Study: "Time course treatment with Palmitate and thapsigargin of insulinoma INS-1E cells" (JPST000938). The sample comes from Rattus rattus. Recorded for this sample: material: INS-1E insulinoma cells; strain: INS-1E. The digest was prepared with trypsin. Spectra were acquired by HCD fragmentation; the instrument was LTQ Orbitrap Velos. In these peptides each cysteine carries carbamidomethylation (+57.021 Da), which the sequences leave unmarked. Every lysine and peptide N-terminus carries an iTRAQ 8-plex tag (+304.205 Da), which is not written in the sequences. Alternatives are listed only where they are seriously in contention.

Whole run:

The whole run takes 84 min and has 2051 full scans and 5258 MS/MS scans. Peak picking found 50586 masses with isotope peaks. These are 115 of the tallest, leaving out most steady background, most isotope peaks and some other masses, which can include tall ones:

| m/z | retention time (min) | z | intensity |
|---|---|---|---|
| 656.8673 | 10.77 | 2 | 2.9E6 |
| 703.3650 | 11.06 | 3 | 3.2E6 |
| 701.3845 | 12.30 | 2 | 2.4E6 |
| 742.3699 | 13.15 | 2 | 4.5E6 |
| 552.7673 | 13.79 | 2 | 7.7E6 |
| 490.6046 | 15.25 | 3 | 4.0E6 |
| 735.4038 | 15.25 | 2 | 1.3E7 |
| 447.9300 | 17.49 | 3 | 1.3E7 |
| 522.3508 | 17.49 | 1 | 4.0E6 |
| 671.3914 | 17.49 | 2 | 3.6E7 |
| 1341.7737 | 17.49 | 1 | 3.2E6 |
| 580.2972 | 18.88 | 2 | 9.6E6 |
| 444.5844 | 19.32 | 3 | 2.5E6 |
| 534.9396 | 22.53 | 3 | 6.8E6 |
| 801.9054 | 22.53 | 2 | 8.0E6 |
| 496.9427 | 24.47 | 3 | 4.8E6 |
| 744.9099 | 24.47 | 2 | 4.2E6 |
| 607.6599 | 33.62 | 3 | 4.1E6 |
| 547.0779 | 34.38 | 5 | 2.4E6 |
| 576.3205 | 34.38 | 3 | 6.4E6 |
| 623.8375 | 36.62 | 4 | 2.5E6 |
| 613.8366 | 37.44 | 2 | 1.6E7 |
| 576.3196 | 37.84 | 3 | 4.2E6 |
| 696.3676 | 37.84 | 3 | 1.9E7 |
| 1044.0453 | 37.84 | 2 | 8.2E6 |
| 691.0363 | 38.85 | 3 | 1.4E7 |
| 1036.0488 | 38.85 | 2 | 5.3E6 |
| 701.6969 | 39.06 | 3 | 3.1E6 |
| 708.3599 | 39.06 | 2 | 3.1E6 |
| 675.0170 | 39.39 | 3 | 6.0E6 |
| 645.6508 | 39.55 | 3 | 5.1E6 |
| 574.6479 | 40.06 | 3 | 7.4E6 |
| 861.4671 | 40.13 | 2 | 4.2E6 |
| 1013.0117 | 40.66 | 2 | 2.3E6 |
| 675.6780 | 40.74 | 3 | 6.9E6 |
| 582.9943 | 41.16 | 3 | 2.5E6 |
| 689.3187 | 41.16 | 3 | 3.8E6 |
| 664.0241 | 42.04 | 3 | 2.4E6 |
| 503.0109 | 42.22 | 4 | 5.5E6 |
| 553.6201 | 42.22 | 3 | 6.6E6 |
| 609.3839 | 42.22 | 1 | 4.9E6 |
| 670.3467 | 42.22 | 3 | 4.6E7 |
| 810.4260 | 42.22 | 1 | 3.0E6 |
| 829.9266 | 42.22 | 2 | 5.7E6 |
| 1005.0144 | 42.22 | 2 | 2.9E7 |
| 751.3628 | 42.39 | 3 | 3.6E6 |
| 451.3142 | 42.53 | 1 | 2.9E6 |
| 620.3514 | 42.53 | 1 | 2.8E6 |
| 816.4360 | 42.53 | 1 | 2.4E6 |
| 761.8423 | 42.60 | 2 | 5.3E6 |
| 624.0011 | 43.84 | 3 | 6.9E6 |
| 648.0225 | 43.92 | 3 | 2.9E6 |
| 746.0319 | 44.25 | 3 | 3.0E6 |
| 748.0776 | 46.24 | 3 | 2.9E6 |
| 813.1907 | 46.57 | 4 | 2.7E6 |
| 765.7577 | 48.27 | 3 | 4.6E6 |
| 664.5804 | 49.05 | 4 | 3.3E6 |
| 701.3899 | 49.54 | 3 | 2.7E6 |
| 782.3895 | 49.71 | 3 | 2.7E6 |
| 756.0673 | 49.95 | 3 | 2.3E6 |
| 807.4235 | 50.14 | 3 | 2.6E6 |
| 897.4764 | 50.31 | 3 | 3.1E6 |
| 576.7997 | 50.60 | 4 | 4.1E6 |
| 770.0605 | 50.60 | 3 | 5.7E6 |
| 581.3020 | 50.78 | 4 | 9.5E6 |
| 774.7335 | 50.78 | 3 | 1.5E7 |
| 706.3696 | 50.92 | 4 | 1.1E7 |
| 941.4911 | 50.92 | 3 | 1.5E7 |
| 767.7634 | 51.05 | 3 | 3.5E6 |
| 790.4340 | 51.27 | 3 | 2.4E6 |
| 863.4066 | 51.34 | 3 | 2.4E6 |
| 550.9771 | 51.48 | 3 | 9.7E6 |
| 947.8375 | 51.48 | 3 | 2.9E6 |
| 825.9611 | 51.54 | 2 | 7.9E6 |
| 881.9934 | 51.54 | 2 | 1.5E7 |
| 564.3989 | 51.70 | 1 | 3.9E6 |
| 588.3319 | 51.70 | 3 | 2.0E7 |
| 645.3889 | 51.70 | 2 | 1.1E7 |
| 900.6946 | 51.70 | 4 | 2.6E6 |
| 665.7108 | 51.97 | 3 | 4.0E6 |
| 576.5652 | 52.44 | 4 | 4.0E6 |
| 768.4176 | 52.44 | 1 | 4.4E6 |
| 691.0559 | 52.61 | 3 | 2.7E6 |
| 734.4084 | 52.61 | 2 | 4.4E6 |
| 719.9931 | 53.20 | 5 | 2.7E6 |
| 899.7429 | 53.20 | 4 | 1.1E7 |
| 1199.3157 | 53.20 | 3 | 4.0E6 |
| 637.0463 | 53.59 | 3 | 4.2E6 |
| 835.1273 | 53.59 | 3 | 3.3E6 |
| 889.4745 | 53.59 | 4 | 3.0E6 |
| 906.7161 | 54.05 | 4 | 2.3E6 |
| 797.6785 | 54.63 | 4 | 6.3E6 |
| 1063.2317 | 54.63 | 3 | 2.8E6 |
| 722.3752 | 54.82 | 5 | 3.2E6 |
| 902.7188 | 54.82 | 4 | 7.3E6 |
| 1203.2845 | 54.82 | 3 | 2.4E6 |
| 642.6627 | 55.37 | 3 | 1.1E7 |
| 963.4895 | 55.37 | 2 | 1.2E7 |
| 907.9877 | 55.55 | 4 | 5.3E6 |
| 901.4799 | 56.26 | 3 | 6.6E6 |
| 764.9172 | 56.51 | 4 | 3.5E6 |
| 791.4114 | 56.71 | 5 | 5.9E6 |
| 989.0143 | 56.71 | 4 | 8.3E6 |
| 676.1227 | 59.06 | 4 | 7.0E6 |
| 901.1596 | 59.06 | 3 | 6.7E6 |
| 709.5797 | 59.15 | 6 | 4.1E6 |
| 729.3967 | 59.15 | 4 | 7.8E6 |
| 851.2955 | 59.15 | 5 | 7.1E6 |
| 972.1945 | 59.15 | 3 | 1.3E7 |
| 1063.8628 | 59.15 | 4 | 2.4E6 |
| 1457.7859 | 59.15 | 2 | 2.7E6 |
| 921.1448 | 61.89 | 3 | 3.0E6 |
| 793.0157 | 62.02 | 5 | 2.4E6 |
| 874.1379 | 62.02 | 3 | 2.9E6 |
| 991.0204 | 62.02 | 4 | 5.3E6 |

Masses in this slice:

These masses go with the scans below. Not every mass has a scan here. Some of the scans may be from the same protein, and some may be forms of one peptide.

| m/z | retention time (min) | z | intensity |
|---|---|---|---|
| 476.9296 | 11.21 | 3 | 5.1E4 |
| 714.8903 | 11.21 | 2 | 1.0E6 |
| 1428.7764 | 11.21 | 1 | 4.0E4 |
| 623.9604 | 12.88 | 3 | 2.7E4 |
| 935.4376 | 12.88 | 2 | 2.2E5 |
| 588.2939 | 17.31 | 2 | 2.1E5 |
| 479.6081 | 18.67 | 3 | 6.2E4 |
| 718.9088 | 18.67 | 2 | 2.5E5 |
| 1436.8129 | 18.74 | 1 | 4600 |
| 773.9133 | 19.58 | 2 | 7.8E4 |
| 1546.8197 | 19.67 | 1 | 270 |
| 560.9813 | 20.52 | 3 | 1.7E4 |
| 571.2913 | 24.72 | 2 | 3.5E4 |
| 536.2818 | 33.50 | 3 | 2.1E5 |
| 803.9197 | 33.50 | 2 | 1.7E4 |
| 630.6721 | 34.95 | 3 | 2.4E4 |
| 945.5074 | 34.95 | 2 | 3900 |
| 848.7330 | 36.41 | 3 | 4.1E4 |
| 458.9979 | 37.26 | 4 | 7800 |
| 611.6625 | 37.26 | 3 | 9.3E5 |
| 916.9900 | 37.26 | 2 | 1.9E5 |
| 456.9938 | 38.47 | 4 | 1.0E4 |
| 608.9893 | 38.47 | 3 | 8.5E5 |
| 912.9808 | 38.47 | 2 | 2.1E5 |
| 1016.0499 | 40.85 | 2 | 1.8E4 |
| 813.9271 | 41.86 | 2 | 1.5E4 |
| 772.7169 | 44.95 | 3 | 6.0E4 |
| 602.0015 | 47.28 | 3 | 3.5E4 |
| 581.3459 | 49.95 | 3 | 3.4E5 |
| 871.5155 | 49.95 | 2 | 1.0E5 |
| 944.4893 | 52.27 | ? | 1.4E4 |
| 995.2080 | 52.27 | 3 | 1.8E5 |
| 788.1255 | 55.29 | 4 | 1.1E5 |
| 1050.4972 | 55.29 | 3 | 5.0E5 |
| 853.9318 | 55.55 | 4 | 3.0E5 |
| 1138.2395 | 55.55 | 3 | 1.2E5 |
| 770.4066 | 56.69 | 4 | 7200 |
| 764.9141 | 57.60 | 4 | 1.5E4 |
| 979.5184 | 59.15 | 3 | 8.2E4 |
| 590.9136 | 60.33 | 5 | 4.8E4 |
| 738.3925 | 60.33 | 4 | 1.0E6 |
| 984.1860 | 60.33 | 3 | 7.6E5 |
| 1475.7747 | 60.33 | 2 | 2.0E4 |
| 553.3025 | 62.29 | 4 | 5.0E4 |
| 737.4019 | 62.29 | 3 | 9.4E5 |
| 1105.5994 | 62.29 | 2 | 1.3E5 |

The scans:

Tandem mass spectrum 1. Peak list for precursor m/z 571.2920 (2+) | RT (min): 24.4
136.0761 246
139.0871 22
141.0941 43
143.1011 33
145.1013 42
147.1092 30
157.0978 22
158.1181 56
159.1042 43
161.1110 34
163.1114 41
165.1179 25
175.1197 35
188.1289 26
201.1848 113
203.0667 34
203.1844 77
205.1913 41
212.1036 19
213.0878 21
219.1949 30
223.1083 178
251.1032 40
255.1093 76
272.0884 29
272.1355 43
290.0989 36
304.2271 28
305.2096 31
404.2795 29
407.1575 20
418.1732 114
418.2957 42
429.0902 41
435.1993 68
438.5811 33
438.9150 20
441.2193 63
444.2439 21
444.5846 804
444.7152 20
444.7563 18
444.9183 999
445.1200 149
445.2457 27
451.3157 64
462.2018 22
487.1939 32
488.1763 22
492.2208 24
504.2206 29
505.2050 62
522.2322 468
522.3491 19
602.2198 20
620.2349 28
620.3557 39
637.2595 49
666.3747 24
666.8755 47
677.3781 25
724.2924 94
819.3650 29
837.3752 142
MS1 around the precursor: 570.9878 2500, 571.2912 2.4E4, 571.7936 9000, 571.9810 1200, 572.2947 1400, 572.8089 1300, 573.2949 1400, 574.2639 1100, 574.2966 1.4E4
Ranked matches:
- LSDMSER 80%
Labelled peaks: y1 = 175.12, whole tag = 305.21, b1 = 418.30, y4-18 = 504.22, y4-17 = 505.21, y4 = 522.23, y5-17 = 620.23, b3 = 620.36, y5 = 637.26, y6 = 724.29

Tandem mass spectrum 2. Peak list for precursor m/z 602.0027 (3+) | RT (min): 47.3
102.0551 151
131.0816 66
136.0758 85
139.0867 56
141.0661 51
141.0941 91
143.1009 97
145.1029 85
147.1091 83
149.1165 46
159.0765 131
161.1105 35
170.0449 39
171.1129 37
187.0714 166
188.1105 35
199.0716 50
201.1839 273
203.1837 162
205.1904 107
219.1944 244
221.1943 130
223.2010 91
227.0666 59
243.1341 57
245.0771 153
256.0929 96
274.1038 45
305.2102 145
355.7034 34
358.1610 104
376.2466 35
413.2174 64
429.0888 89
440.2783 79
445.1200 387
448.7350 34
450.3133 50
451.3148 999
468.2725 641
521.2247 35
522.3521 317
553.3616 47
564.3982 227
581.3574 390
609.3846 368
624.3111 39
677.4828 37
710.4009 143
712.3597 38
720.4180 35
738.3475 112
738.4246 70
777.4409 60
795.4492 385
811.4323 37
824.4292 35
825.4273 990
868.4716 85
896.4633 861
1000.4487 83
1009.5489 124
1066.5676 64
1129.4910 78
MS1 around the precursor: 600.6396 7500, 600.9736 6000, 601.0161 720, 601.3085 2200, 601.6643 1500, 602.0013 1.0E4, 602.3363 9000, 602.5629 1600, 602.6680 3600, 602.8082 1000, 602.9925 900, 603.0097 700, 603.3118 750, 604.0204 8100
Ranked matches:
- YIEDAIGESAK 99%
Labelled peaks: immonium E = 102.06, internal SA-28 = 131.08, immonium Y = 136.08, internal SA-18 = 141.07, internal SA = 159.08, internal IG = 171.11, internal DA = 187.07, internal ED-18 = 227.07, internal IE = 243.13, internal ED = 245.08, internal GES-18 = 256.09, internal GES = 274.10, whole tag = 305.21, internal IED = 358.16, a1 = 440.28, y1 = 451.31, b1 = 468.27, y2 = 522.35, a2 = 553.36, b2 = 581.36, y3 = 609.38, b3 = 710.40, y4-18 = 720.42, y4 = 738.42, y5-18 = 777.44, y5 = 795.45, b4 = 825.43, a5 = 868.47, b5 = 896.46, b6 = 1009.55, b7 = 1066.57

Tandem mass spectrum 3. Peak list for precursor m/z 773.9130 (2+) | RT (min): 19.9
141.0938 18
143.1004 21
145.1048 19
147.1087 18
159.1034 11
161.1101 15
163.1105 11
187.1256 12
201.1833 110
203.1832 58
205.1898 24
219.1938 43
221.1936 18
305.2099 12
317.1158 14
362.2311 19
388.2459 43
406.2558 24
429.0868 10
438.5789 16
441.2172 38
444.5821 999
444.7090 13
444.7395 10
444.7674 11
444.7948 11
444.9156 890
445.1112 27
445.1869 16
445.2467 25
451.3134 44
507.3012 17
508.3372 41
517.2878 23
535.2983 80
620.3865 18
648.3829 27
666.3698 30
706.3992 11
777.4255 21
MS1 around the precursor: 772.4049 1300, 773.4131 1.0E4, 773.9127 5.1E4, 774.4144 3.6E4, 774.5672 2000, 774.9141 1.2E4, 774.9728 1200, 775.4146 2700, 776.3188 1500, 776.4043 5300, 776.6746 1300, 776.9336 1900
Ranked matches:
- TEIEM[+15.9949]DGK 90%
Labelled peaks: whole tag = 305.21, b1 = 406.26, y5-18^2 = 441.22, y1 = 451.31, a2 = 507.30, y2 = 508.34, b2-18 = 517.29, b2 = 535.30, a3 = 620.39, b3 = 648.38, y4-64 = 706.40, b4 = 777.43

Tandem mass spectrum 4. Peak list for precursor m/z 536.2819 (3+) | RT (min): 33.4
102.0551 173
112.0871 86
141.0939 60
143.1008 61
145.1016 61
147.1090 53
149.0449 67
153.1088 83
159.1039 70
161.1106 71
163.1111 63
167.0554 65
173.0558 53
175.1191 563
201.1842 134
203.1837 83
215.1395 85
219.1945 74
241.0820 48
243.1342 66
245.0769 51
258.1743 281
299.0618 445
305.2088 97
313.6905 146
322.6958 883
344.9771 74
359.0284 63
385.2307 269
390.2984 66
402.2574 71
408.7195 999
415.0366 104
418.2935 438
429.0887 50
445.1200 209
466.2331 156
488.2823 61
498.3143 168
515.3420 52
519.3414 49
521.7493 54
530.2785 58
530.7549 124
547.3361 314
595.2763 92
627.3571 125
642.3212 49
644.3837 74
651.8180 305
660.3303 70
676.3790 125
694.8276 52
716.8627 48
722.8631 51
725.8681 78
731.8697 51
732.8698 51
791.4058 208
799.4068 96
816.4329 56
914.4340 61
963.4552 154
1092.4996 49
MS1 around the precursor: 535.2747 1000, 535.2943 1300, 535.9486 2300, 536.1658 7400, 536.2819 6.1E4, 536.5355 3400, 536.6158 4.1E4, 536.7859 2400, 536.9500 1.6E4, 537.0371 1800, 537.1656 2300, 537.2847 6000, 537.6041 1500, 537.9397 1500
Ranked matches:
- LEEDGDELARR 99%
Labelled peaks: immonium E = 102.06, immonium R-17 = 112.09, internal DG = 173.06, y1 = 175.12, internal EL-28 = 215.14, internal EL = 243.13, internal ED = 245.08, y4^2 = 258.17, whole tag = 305.21, y5-18^2 = 313.69, y5^2 = 322.70, y3-17 = 385.23, a1 = 390.30, y3 = 402.26, y7^2 = 408.72, b1 = 418.29, y8^2 = 466.23, y4-17 = 498.31, y4 = 515.34, a2 = 519.34, y9-18^2 = 521.75, p-18^3 = 530.28, y9^2 = 530.75, b2 = 547.34, y10^2 = 595.28, y5-17 = 627.36, y5 = 644.38, b3 = 676.38, b10^2 = 716.86, b4 = 791.41, y7-17 = 799.41, y7 = 816.43, y8-17 = 914.43, b6 = 963.46, b7 = 1092.50

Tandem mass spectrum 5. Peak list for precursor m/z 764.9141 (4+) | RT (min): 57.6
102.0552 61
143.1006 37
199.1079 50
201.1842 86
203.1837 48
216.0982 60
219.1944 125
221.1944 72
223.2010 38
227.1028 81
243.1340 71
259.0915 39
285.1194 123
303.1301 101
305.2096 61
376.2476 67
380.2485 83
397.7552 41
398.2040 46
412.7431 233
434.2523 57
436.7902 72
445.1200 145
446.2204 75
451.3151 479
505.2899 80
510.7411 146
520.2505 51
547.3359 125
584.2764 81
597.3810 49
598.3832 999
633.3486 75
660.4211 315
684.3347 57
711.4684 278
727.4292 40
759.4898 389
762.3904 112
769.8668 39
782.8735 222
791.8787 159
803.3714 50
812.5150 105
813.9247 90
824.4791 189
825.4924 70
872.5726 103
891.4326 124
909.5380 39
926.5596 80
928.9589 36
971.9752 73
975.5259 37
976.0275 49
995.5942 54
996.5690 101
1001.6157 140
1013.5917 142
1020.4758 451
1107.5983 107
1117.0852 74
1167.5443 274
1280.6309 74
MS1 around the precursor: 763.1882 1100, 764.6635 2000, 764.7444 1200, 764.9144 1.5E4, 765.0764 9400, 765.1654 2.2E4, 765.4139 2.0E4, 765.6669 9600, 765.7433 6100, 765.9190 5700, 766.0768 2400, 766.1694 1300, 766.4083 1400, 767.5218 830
Ranked matches:
- ELLVIELSDNPGVHEPGEPEFK 99%
Labelled peaks: immonium E = 102.06, internal EP-28 = 199.11, internal EP = 227.10, internal IE = 243.13, whole tag = 305.21, y4^2 = 412.74, b1 = 434.25, y1 = 451.32, internal PGVHE = 520.25, b2 = 547.34, y2 = 598.38, b3 = 660.42, y3 = 727.43, b4 = 759.49, y12^2 = 813.92, y4 = 824.48, y4+i = 825.49, b5 = 872.57, y15^2 = 971.98, b15^2 = 975.53, b15^2+i = 976.03, b6 = 1001.62, y7 = 1107.60, b18^2 = 1117.09

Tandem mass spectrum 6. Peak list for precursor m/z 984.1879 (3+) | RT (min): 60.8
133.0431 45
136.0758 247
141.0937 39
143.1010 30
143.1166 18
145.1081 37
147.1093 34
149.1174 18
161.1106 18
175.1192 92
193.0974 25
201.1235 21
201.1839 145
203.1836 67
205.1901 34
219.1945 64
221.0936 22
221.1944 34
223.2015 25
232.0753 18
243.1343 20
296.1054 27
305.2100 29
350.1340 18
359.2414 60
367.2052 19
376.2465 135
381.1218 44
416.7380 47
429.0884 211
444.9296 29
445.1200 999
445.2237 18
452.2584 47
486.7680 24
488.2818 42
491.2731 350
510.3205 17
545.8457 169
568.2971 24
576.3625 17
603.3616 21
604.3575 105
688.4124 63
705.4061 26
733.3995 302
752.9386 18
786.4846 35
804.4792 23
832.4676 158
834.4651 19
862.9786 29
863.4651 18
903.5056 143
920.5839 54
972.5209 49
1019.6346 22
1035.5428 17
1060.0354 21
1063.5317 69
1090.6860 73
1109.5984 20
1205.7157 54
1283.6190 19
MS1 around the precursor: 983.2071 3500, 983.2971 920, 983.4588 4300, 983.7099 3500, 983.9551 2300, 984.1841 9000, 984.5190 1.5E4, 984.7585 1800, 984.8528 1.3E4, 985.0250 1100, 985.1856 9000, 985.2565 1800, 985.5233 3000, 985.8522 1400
Ranked matches:
- ADIEVACYGYEGIDAVKEALR 99%
Labelled peaks: immonium C(cam) = 133.04, immonium Y = 136.08, y1 = 175.12, internal YG-28 = 193.10, internal YG = 221.09, internal AC = 232.08, internal IE = 243.13, whole tag = 305.21, internal GYE = 350.13, y3 = 359.24, b1 = 376.25, internal CYG = 381.12, y4 = 488.28, b2 = 491.27, y6^2 = 510.32, y7^2 = 545.85, a3 = 576.36, y8^2 = 603.36, b3 = 604.36, y10^2 = 688.41, a4 = 705.41, b4 = 733.40, y11^2 = 752.94, a5 = 804.48, b5 = 832.47, y12^2 = 834.47, y13^2 = 862.98, b6 = 903.51, y5 = 920.58, y6 = 1019.63, a7 = 1035.54, y16^2 = 1060.04, b7 = 1063.53, y7 = 1090.69, y17^2 = 1109.60, y8 = 1205.72, b9 = 1283.62

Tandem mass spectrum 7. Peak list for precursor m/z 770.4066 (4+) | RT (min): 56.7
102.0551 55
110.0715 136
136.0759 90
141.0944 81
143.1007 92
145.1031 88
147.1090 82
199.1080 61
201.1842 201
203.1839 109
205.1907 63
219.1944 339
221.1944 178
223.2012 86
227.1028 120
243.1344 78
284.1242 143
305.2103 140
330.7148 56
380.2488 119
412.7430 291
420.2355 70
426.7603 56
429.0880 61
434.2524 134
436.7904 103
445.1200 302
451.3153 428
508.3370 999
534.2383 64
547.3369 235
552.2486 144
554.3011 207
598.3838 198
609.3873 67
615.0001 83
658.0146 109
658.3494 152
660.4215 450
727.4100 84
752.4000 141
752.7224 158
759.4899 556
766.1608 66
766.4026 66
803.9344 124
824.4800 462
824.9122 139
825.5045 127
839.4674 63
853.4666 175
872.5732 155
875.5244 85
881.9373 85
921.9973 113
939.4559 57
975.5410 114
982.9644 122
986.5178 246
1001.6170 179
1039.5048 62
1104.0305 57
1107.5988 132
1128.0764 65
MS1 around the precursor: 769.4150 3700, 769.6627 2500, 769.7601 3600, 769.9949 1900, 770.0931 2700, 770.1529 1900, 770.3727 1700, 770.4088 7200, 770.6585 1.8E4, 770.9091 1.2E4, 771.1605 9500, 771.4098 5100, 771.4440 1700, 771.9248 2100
Ranked matches: unidentified

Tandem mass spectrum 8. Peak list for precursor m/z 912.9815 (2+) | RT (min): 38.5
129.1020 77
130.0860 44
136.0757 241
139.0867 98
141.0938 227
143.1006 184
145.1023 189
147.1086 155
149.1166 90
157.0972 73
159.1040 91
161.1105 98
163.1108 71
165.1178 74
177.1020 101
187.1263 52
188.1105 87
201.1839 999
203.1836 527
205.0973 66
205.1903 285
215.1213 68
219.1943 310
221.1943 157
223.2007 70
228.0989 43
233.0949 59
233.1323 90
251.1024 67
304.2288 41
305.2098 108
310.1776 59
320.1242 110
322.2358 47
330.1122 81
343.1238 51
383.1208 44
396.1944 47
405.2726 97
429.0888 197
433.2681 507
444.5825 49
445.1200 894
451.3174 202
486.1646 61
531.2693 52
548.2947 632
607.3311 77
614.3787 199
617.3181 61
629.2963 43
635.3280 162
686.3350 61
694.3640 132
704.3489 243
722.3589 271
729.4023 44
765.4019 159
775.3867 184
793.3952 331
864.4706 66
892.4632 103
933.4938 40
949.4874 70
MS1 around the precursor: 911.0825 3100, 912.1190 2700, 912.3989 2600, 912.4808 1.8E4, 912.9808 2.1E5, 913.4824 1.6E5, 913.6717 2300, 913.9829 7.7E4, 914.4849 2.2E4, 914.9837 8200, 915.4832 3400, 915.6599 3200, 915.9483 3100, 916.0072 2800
Ranked matches:
- QDSSAVGFDYK 99%
Labelled peaks: immonium Y = 136.08, whole tag = 305.21, internal GFD = 320.12, a1 = 405.27, b1 = 433.27, y1 = 451.32, b2-17 = 531.27, b2 = 548.29, a3 = 607.33, y2 = 614.38, b3-18 = 617.32, b3 = 635.33, a4 = 694.36, b4-18 = 704.35, b4 = 722.36, y3 = 729.40, a5 = 765.40, b5-18 = 775.39, b5 = 793.40, a6 = 864.47, b6 = 892.46, y5 = 933.49, b7 = 949.49

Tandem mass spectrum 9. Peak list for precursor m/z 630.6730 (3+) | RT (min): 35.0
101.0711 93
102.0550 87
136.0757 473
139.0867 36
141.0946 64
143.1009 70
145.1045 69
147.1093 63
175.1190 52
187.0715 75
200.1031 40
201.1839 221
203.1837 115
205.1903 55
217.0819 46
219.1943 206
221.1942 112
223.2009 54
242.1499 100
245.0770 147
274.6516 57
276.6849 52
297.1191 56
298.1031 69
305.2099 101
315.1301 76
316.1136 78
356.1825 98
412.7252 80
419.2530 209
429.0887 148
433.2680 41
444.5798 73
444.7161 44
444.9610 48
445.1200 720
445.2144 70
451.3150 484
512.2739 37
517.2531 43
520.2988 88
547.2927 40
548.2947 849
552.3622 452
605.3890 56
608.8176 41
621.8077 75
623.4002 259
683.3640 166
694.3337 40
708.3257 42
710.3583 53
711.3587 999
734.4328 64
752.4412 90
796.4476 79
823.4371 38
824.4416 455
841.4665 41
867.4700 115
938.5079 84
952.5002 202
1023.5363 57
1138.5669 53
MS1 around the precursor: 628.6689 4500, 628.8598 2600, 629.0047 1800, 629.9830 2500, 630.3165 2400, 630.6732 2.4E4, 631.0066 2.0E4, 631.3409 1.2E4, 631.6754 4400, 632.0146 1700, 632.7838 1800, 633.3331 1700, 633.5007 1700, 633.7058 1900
Ranked matches:
- NEYLQADEATK 99%
Labelled peaks: immonium Q = 101.07, immonium E = 102.06, immonium Y = 136.08, internal AD = 187.07, internal QA = 200.10, internal DE-28 = 217.08, internal LQ = 242.15, internal DE = 245.08, y2^2 = 276.68, internal ADE-18 = 298.10, whole tag = 305.21, internal QAD = 315.13, internal ADE = 316.11, b1 = 419.25, y1 = 451.32, a2 = 520.30, b2 = 548.29, y2 = 552.36, y3-18 = 605.39, y3 = 623.40, a3 = 683.36, b3-17 = 694.33, b3 = 711.36, y4-18 = 734.43, y4 = 752.44, a4 = 796.45, b4 = 824.44, y5 = 867.47, y6 = 938.51, b5 = 952.50, b6 = 1023.54, b7 = 1138.57

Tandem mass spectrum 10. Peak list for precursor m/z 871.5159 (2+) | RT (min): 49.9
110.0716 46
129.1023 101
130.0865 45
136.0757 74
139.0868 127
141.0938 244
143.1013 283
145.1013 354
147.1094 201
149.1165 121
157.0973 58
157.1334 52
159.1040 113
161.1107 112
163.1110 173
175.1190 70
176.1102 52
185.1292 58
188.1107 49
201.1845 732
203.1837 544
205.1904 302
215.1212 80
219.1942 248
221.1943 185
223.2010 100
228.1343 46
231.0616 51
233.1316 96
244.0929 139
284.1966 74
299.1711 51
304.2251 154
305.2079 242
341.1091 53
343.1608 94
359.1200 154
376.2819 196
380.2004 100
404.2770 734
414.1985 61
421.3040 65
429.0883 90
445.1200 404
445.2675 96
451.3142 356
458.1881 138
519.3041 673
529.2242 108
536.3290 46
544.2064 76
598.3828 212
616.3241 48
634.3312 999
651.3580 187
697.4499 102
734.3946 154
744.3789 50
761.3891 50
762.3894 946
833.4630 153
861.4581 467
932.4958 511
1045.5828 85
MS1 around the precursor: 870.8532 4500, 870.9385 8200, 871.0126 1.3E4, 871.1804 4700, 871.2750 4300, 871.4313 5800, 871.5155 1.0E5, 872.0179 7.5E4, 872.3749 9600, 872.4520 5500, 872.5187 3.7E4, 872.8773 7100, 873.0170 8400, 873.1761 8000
Ranked matches:
- VDDQVAIVFK 99%
Labelled peaks: internal AI-28 = 157.13, internal AI = 185.13, internal QV = 228.13, internal DD = 231.06, internal DQ = 244.09, internal VAI = 284.20, internal QVA = 299.17, whole tag = 305.21, internal DQV = 343.16, internal DDQ = 359.12, a1 = 376.28, b1 = 404.28, internal DQVA = 414.20, y1 = 451.31, internal DDQV = 458.19, b2 = 519.30, y2 = 598.38, b3-18 = 616.32, b3 = 634.33, y3 = 697.45, a4 = 734.39, b4-18 = 744.38, b4 = 762.39, a5 = 833.46, b5 = 861.46, b6 = 932.50, b7 = 1045.58

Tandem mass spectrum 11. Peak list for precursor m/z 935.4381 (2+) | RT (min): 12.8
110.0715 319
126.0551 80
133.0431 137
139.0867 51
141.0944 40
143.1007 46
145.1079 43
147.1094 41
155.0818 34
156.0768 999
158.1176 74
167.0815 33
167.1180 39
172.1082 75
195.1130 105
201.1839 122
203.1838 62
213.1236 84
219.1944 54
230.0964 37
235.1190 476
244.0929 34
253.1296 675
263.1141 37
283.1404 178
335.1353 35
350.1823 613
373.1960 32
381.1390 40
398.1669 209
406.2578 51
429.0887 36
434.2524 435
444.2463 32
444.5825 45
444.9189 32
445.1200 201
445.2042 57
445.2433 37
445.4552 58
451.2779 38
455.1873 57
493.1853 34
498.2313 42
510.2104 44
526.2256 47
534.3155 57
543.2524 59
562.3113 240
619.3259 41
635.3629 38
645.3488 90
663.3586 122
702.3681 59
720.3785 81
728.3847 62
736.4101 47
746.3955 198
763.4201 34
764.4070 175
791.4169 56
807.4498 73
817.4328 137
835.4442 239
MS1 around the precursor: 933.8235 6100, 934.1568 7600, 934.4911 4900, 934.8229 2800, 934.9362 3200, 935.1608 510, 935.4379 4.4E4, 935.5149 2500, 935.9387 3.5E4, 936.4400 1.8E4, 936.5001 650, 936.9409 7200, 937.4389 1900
Ranked matches:
- EQTTAPGQDGACPPH 99%
Labelled peaks: immonium H = 110.07, immonium C(cam) = 133.04, internal PG = 155.08, y1 = 156.08, internal PP-28 = 167.12, internal PP = 195.11, y2-18 = 235.12, internal QD = 244.09, y2 = 253.13, internal PGQ = 283.14, y3 = 350.18, internal PGQD = 398.17, a1 = 406.26, b1 = 434.25, internal PGQDG = 455.19, y4 = 510.21, internal PGQDGA = 526.23, a2 = 534.32, b2 = 562.31, a3 = 635.36, b3-18 = 645.35, b3 = 663.36, a4 = 736.41, b4-18 = 746.40, b4 = 764.41, a5 = 807.45, b5-18 = 817.43, b5 = 835.44

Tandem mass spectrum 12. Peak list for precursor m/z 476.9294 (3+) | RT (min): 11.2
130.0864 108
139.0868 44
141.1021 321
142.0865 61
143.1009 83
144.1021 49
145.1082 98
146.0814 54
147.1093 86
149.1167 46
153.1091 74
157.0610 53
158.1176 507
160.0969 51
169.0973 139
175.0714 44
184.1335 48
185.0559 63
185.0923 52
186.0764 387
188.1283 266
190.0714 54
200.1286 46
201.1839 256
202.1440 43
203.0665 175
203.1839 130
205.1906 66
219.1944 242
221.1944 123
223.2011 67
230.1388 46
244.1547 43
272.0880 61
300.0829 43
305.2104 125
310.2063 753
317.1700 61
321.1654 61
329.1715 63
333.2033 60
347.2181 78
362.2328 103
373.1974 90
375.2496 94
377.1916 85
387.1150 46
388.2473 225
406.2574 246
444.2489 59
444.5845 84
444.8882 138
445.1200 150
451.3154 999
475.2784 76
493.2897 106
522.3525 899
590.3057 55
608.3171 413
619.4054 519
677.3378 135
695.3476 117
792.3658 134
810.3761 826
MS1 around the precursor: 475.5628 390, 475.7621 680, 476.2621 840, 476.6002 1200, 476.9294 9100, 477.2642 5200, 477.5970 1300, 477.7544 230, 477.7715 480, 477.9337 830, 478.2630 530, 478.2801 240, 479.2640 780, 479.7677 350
Ranked matches:
- TSDSDPAK 99%
Labelled peaks: internal PA-28 = 141.10, internal PA = 169.10, internal SD-28 = 175.07, internal SD-18 = 185.06, internal SD = 203.07, whole tag = 305.21, y3^2 = 310.21, b1 = 406.26, y1 = 451.32, b2-18 = 475.28, b2 = 493.29, y2 = 522.35, b3-18 = 590.31, b3 = 608.32, y3 = 619.41, b4-18 = 677.34, b4 = 695.35, b5-18 = 792.37, b5 = 810.38

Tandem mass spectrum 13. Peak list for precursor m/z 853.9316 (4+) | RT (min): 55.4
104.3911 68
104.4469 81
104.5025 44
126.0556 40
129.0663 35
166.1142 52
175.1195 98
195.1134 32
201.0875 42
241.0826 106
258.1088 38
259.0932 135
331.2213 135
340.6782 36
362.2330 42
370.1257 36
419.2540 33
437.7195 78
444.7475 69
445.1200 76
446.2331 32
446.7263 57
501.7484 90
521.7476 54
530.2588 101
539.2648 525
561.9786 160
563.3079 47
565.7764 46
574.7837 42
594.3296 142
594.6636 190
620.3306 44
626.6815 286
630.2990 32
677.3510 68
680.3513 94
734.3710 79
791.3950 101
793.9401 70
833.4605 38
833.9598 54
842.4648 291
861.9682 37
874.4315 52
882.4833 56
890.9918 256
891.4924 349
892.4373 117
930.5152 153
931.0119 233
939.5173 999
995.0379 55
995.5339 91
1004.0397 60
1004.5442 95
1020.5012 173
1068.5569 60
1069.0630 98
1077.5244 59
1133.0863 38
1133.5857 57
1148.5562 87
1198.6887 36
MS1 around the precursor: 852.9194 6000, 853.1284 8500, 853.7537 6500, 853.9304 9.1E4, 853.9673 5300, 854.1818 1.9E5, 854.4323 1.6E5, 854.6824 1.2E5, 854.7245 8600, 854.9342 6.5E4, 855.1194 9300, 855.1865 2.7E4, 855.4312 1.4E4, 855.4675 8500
Ranked matches:
- GGGSGGGGTQGAEEEPPPPLQAVLVADSFDRR 99%
Labelled peaks: internal GA = 129.07, y2^2 = 166.11, y1 = 175.12, internal PP = 195.11, internal AE = 201.09, internal EE-18 = 241.08, internal GAE = 258.11, internal EE = 259.09, y2 = 331.22, y5^2 = 340.68, b1 = 362.23, b2 = 419.25, y15^3 = 561.98, b4 = 563.31, y16^3 = 594.33, y16^3+i = 594.66, b5 = 620.33, y17^3 = 626.68, b6 = 677.35, y5 = 680.35, b7 = 734.37, b8 = 791.40, y14^2 = 793.94, y15-18^2 = 833.46, y15-17^2 = 833.96, y15^2 = 842.46, b9-18 = 874.43, y16-17^2 = 882.48, y16^2 = 890.99, y16^2+i = 891.49, b9 = 892.44, y17-18^2 = 930.52, y17-17^2 = 931.01, y17^2 = 939.52, y18-18^2 = 995.04, y18-17^2 = 995.53, y18^2 = 1004.04, y18^2+i = 1004.54, b10 = 1020.50, y19^2 = 1068.56, y19^2+i = 1069.06, b11 = 1077.52, y20^2 = 1133.09, y20^2+i = 1133.59, b12 = 1148.56

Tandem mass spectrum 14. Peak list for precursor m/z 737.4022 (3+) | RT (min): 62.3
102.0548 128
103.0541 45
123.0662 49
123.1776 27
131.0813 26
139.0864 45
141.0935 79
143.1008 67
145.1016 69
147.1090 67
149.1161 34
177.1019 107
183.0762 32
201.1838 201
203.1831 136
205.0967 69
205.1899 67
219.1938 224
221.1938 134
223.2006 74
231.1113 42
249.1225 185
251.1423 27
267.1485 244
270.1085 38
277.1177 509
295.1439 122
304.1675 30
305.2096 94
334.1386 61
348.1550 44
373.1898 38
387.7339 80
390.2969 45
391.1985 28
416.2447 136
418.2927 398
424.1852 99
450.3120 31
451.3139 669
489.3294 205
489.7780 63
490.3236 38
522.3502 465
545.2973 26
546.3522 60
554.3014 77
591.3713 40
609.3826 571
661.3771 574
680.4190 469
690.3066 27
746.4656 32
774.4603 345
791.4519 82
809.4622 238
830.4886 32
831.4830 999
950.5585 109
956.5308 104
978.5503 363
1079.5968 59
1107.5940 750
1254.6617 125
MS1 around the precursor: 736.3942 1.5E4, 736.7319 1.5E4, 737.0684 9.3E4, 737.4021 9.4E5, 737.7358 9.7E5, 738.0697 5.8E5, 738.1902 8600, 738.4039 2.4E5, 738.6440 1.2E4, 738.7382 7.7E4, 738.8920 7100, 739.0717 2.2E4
Ranked matches:
- LAGDLGFEFFEASAK 99%
Labelled peaks: immonium E = 102.05, internal GF-28 = 177.10, internal GF = 205.10, internal FE-28 = 249.12, internal FF-28 = 267.15, internal FE = 277.12, internal FF = 295.14, whole tag = 305.21, internal GFE = 334.14, internal FEA = 348.16, a1 = 390.30, b1 = 418.29, internal FEF = 424.19, y1 = 451.31, b2 = 489.33, y2 = 522.35, b3 = 546.35, y3-18 = 591.37, y3 = 609.38, b4 = 661.38, y4 = 680.42, a5 = 746.47, b5 = 774.46, y5-18 = 791.45, y5 = 809.46, b6 = 831.48, a7 = 950.56, y6 = 956.53, b7 = 978.55, a8 = 1079.60, b8 = 1107.59, b9 = 1254.66

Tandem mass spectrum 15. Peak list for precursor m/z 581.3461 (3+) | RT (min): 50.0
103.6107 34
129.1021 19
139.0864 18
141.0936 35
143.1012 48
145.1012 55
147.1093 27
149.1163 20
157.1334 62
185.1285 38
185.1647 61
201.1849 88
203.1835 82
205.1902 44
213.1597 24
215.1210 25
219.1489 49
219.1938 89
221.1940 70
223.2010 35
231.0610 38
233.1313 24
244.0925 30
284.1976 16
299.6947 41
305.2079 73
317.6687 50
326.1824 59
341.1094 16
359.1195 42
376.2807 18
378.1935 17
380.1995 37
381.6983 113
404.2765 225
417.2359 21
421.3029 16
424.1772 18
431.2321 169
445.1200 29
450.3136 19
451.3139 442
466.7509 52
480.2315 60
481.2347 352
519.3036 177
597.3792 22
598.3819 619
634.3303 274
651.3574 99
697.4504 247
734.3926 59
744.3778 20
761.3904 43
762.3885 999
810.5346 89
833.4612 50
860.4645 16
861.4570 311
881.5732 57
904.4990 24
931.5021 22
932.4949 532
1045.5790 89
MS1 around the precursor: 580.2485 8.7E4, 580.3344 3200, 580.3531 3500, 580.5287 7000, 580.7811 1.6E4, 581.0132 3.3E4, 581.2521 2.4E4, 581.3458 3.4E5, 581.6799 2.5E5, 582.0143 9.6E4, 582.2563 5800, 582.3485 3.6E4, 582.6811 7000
The same neutral mass as scan 10, in a different charge state and at about the same time. Recurring here: scan 10's b3, b4, b5, b6, b7, y1, y2 and y3.
Ranked matches:
- VDDQVAIVFK 99%
Labelled peaks: internal AI-28 = 157.13, internal AI = 185.13, internal IV-28 = 185.16, internal IV = 213.16, internal DD = 231.06, internal DQ = 244.09, internal VAI = 284.20, y2^2 = 299.69, whole tag = 305.21, internal DDQ = 359.12, a1 = 376.28, b1 = 404.28, y1 = 451.31, b2 = 519.30, y2 = 598.38, b3 = 634.33, y3 = 697.45, a4 = 734.39, b4-18 = 744.38, b4 = 762.39, y4 = 810.53, a5 = 833.46, b5 = 861.46, y5 = 881.57, a6 = 904.50, b6 = 932.49, b7 = 1045.58

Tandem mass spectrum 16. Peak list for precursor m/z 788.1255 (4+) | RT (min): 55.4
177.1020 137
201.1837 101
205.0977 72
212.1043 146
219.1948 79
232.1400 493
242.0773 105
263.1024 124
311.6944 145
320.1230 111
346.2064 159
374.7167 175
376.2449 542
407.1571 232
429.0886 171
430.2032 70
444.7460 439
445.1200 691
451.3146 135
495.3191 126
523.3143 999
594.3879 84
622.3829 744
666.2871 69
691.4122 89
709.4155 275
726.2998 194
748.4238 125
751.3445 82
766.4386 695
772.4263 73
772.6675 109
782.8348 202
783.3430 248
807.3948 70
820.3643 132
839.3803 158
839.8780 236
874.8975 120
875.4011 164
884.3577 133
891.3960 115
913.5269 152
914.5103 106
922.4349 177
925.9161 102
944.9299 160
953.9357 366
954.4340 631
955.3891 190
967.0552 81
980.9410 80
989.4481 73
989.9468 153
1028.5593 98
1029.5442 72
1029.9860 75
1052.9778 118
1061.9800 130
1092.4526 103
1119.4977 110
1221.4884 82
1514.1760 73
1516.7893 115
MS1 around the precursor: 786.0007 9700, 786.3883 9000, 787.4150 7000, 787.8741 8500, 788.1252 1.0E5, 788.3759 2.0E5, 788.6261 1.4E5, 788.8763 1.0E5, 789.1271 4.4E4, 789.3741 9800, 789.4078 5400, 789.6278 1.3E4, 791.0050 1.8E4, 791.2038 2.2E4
Ranked matches:
- AFVSGFDGSAGTAIITEEHAAM[+15.9949]W[+31.9898]TDGR 85%
Labelled peaks: internal GF-28 = 177.10, internal GF = 205.10, y2 = 232.14, internal FD = 263.10, internal W[+31.9898]T = 320.12, b1 = 376.24, y6^2 = 407.16, y4-18 = 430.20, a2 = 495.32, b2 = 523.31, a3 = 594.39, b3 = 622.38, y5 = 666.29, b4-18 = 691.41, b4 = 709.42, y12^2 = 726.30, b5-18 = 748.42, b5 = 766.44, y13^2 = 782.83, y13^2+i = 783.34, y7-64 = 820.36, y14^2 = 839.38, y14^2+i = 839.88, y15^2 = 874.90, y15^2+i = 875.40, y7 = 884.36, y8-64 = 891.40, b6 = 913.53, y17-18^2 = 944.93, y17^2 = 953.94, y17^2+i = 954.43, y8 = 955.39, y18-17^2 = 980.94, y18^2 = 989.45, y18^2+i = 989.95, y20-17^2 = 1052.98, y9 = 1092.45, y10 = 1221.49

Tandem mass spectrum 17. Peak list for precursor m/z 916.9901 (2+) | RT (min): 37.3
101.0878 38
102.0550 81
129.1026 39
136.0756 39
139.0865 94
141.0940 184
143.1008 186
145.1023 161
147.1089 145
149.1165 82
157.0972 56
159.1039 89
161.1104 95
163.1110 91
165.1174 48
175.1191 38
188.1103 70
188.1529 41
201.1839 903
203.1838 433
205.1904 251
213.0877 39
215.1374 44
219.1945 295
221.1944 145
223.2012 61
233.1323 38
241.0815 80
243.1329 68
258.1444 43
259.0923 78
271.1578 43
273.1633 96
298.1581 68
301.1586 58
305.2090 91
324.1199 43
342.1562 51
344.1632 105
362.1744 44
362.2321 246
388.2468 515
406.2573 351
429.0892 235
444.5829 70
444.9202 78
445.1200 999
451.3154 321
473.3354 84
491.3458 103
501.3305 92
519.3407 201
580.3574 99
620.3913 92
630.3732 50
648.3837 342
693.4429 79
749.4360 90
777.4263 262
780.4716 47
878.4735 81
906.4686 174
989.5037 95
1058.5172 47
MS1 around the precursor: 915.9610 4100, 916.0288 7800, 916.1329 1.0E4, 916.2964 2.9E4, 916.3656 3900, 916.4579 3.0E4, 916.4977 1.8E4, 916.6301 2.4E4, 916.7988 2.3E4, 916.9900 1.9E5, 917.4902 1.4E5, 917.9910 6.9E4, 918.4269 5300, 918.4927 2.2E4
Ranked matches:
- TLEEEM[+15.9949]SLEK 99%
Labelled peaks: immonium E = 102.06, whole tag = 305.21, b1 = 406.26, y1 = 451.32, a2 = 491.35, b2-18 = 501.33, b2 = 519.34, y2 = 580.36, a3 = 620.39, b3-18 = 630.37, b3 = 648.38, y3 = 693.44, a4 = 749.44, b4 = 777.43, y4 = 780.47, a5 = 878.47, b5 = 906.47, b6-64 = 989.50

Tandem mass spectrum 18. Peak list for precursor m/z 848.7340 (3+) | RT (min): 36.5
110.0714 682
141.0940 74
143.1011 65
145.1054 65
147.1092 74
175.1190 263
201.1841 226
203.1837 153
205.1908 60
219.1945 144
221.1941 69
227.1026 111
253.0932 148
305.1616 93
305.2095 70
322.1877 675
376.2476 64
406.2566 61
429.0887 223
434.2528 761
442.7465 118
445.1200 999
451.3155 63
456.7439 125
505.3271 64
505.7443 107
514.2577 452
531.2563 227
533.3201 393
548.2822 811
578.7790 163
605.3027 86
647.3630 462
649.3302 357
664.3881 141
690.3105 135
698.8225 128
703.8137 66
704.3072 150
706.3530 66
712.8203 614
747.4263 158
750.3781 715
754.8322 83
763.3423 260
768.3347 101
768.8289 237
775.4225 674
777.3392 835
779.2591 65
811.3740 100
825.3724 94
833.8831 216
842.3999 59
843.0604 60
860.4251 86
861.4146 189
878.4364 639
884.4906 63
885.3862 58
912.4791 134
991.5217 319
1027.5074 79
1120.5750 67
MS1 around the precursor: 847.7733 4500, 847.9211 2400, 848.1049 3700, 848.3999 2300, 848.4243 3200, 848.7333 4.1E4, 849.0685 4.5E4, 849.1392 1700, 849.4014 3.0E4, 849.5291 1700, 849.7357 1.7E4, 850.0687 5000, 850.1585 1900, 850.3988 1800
Ranked matches: none found

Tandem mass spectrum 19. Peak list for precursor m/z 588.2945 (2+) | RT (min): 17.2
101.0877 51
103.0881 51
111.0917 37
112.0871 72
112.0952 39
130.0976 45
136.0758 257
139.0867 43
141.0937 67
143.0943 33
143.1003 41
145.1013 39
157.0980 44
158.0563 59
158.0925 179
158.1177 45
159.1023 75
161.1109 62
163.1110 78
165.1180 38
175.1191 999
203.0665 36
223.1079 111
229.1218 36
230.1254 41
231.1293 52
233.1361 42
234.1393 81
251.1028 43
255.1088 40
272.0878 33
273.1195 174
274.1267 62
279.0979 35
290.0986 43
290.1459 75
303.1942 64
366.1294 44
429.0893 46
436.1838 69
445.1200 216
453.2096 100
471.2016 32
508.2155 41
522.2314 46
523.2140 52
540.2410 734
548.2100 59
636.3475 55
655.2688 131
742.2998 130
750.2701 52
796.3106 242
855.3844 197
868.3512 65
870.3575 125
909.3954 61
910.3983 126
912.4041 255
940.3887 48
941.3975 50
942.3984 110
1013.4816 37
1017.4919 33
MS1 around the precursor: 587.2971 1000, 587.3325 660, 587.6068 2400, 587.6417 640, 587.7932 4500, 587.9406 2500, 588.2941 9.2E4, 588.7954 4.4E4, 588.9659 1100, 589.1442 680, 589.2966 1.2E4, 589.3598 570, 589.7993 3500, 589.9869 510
Ranked matches: no peptide assigned

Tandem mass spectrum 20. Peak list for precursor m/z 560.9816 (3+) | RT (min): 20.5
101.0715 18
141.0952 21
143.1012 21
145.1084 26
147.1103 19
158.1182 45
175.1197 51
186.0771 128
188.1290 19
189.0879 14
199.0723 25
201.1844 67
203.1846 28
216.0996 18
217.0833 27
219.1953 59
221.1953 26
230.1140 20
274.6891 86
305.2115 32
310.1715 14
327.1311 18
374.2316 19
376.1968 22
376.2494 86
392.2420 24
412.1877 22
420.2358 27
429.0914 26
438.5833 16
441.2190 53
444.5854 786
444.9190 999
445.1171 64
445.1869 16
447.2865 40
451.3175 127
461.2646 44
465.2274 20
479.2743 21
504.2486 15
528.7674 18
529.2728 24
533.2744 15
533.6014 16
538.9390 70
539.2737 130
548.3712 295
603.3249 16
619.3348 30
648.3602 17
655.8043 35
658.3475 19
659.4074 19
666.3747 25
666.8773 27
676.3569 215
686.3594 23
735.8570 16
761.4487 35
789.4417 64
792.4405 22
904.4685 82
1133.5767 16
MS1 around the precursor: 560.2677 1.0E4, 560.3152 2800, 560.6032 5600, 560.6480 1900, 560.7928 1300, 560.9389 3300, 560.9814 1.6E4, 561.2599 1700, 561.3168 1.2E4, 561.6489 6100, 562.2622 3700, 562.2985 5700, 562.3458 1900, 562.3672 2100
Ranked matches:
- AADGGLDTQPK 99%
Labelled peaks: immonium Q = 101.07, y2^2 = 274.69, whole tag = 305.21, b1 = 376.25, b2 = 447.29, y1 = 451.32, y2 = 548.37, b4 = 619.33, a5 = 648.36, b5-18 = 658.35, y3-17 = 659.41, b5 = 676.36, a6 = 761.45, b6 = 789.44, b7 = 904.47, b9 = 1133.58

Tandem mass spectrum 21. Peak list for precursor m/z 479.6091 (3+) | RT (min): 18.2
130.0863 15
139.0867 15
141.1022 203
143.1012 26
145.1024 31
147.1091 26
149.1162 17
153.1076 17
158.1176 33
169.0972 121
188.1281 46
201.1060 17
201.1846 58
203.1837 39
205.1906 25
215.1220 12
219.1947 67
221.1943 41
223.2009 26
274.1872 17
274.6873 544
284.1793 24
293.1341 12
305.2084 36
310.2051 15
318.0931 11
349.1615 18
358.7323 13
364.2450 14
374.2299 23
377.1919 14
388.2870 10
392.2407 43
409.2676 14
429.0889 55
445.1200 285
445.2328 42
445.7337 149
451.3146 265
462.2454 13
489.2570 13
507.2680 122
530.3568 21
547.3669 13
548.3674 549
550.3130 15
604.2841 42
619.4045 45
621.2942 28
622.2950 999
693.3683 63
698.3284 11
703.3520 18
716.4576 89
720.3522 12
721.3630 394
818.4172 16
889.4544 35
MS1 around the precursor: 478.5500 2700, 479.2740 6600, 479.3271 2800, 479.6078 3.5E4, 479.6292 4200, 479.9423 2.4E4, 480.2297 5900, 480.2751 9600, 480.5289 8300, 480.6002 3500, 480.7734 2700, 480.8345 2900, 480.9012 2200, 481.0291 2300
Ranked matches:
- SDDVPAPK 99%
Labelled peaks: internal PA-28 = 141.10, internal PA = 169.10, y2^2 = 274.69, whole tag = 305.21, y3^2 = 310.21, y4^2 = 358.73, a1 = 364.25, b1 = 392.24, y1 = 451.31, b2-18 = 489.26, b2 = 507.27, y2-18 = 530.36, y2 = 548.37, b3-18 = 604.28, y3 = 619.40, b3 = 622.30, a4 = 693.37, b4-18 = 703.35, y4 = 716.46, b4 = 721.36, b5 = 818.42, b6 = 889.45

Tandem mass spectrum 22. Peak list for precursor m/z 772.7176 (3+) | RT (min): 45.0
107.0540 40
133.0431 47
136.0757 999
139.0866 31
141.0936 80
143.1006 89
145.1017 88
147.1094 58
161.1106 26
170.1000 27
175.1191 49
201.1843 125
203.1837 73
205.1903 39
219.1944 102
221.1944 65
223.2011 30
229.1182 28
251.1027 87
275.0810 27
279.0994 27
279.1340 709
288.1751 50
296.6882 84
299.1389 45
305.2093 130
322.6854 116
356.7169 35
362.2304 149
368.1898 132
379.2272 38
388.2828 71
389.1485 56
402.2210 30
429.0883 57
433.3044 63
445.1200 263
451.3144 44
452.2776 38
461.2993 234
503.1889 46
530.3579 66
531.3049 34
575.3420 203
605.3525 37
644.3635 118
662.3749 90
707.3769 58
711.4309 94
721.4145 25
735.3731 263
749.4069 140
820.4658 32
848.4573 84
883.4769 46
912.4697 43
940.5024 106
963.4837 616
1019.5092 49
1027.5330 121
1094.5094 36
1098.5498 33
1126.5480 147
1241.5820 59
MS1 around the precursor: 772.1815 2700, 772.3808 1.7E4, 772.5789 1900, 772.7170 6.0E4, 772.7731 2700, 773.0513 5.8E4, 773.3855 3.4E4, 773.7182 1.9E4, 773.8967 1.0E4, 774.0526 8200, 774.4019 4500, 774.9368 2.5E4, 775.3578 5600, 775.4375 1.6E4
Ranked matches:
- GVNCIDYYSGGDKPY 99%
Labelled peaks: immonium C(cam) = 133.04, immonium Y = 136.08, internal ID = 229.12, internal YS = 251.10, internal NC = 275.08, internal DY = 279.10, y2 = 279.13, whole tag = 305.21, b1 = 362.23, internal CID = 389.15, a2 = 433.30, b2 = 461.30, internal NCID = 503.19, internal KP = 530.36, b3 = 575.34, internal GDK = 605.35, internal GGDK = 662.37, a4 = 707.38, y3 = 711.43, b4 = 735.37, a5 = 820.47, b5 = 848.46, y5 = 883.48, y6 = 940.50, b6 = 963.48, b13^2 = 1019.51, y7 = 1027.53, a7 = 1098.55, b7 = 1126.55

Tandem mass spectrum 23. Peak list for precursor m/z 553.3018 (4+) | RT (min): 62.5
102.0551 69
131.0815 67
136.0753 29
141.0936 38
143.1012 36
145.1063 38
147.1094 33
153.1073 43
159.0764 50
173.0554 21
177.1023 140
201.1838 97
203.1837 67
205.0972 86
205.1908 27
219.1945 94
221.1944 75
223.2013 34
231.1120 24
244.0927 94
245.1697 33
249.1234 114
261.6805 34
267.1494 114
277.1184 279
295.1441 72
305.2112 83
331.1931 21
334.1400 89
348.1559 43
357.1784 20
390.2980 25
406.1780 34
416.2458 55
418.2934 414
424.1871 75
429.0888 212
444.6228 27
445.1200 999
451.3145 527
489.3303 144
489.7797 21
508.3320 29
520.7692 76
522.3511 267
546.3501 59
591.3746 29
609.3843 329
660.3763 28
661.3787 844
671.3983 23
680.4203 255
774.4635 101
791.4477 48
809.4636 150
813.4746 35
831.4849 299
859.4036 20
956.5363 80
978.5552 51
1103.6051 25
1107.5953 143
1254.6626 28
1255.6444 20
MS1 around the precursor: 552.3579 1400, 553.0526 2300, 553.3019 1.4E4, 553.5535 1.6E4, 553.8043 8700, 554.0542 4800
The same neutral mass as scan 14, at another charge and at about the same time. Recurring here: that scan's b8, b9, y1, y2, y3, y4, y5 and y6.
Ranked matches:
- LAGDLGFEFFEASAK 99%
Labelled peaks: immonium E = 102.06, internal AS-28 = 131.08, internal AS = 159.08, internal GD = 173.06, internal GF-28 = 177.10, internal GF = 205.10, internal AGD = 244.09, internal FE-28 = 249.12, y2^2 = 261.68, internal FF-28 = 267.15, internal FE = 277.12, internal FF = 295.14, whole tag = 305.21, internal GFE = 334.14, internal FEA = 348.16, internal AGDL = 357.18, a1 = 390.30, internal FEF-18 = 406.18, b1 = 418.29, internal FEF = 424.19, y1 = 451.31, b2 = 489.33, y2 = 522.35, b3 = 546.35, y3-18 = 591.37, y3 = 609.38, b4 = 661.38, y4 = 680.42, b5 = 774.46, y5-18 = 791.45, y5 = 809.46, b6-18 = 813.47, b6 = 831.48, y6 = 956.54, b7 = 978.56, y7 = 1103.61, b8 = 1107.60, b9 = 1254.66

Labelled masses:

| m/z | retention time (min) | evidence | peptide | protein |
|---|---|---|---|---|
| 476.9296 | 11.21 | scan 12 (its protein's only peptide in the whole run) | TSDSDPAK | Dap3 (rests on one peptide) |
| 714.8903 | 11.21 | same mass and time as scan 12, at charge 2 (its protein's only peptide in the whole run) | TSDSDPAK | Dap3 (rests on one peptide) |
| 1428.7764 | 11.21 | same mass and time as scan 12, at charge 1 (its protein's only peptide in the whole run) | TSDSDPAK | Dap3 (rests on one peptide) |
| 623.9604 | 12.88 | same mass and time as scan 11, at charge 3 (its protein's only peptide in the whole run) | EQTTAPGQDGACPPH | Zng1 (rests on one peptide) |
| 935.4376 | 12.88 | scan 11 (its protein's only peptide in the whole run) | EQTTAPGQDGACPPH | Zng1 (rests on one peptide) |
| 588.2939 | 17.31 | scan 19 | unlabelled | - |
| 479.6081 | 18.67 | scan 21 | SDDVPAPK | Fn1 |
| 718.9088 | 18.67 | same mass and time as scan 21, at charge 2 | SDDVPAPK | Fn1 |
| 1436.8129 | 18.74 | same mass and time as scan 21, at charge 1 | SDDVPAPK | Fn1 |
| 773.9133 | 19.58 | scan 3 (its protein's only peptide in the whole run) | TEIEM[+15.9949]DGK | Slc8a1 (rests on one peptide) |
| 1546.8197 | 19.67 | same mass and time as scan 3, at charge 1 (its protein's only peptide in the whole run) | TEIEM[+15.9949]DGK | Slc8a1 (rests on one peptide) |
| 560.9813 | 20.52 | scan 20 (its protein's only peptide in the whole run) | AADGGLDTQPK | Tcf3 (rests on one peptide) |
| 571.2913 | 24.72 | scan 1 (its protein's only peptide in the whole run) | LSDMSER (uncertain) | Col26a1, if the peptide is right (rests on one peptide) |
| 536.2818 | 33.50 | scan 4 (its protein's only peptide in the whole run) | LEEDGDELARR | Cpox (rests on one peptide) |
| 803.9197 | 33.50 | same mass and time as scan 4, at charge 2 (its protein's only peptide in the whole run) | LEEDGDELARR | Cpox (rests on one peptide) |
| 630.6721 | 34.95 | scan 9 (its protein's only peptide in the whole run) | NEYLQADEATK | Rnf14 (rests on one peptide) |
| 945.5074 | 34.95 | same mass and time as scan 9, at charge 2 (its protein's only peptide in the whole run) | NEYLQADEATK | Rnf14 (rests on one peptide) |
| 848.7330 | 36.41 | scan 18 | unlabelled | - |
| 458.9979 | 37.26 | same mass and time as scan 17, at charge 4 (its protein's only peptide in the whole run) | TLEEEM[+15.9949]SLEK | Synj1 (rests on one peptide) |
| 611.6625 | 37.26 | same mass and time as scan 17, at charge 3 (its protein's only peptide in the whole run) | TLEEEM[+15.9949]SLEK | Synj1 (rests on one peptide) |
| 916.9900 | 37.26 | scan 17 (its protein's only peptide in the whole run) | TLEEEM[+15.9949]SLEK | Synj1 (rests on one peptide) |
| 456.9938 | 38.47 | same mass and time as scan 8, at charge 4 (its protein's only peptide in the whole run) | QDSSAVGFDYK | Cttn (rests on one peptide) |
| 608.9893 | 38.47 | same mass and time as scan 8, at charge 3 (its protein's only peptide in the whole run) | QDSSAVGFDYK | Cttn (rests on one peptide) |
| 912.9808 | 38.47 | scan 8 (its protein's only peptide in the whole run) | QDSSAVGFDYK | Cttn (rests on one peptide) |
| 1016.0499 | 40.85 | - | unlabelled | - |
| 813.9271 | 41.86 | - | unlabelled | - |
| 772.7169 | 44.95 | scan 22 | GVNCIDYYSGGDKPY | Copb2 |
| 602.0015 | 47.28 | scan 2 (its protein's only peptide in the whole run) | YIEDAIGESAK | Slc17a7 (rests on one peptide) |
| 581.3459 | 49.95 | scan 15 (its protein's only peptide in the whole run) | VDDQVAIVFK | Ptpa (rests on one peptide) |
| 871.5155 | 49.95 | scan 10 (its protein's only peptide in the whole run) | VDDQVAIVFK | Ptpa (rests on one peptide) |
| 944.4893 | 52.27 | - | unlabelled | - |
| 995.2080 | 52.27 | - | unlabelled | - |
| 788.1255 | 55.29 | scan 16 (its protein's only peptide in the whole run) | AFVSGFDGSAGTAIITEEHAAM[+15.9949]W[+31.9898]TDGR | Xpnpep1 (rests on one peptide) |
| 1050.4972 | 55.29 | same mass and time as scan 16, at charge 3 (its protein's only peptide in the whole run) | AFVSGFDGSAGTAIITEEHAAM[+15.9949]W[+31.9898]TDGR | Xpnpep1 (rests on one peptide) |
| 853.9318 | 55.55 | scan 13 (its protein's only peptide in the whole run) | GGGSGGGGTQGAEEEPPPPLQAVLVADSFDRR | Eif2b5 (rests on one peptide) |
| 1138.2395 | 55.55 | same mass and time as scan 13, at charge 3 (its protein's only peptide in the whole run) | GGGSGGGGTQGAEEEPPPPLQAVLVADSFDRR | Eif2b5 (rests on one peptide) |
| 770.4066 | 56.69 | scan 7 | unlabelled | - |
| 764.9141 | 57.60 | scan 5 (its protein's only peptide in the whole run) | ELLVIELSDNPGVHEPGEPEFK | Cpe (rests on one peptide) |
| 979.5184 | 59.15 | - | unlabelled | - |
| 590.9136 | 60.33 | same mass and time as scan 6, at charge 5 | ADIEVACYGYEGIDAVKEALR | Eif2s1 |
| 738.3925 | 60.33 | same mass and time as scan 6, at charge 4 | ADIEVACYGYEGIDAVKEALR | Eif2s1 |
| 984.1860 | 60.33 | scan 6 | ADIEVACYGYEGIDAVKEALR | Eif2s1 |
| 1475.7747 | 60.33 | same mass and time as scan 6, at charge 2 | ADIEVACYGYEGIDAVKEALR | Eif2s1 |
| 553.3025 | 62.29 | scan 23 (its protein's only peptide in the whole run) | LAGDLGFEFFEASAK | Rab3d (rests on one peptide) |
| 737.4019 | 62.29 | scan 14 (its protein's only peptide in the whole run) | LAGDLGFEFFEASAK | Rab3d (rests on one peptide) |
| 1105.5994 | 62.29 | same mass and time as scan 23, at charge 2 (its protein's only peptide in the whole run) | LAGDLGFEFFEASAK | Rab3d (rests on one peptide) |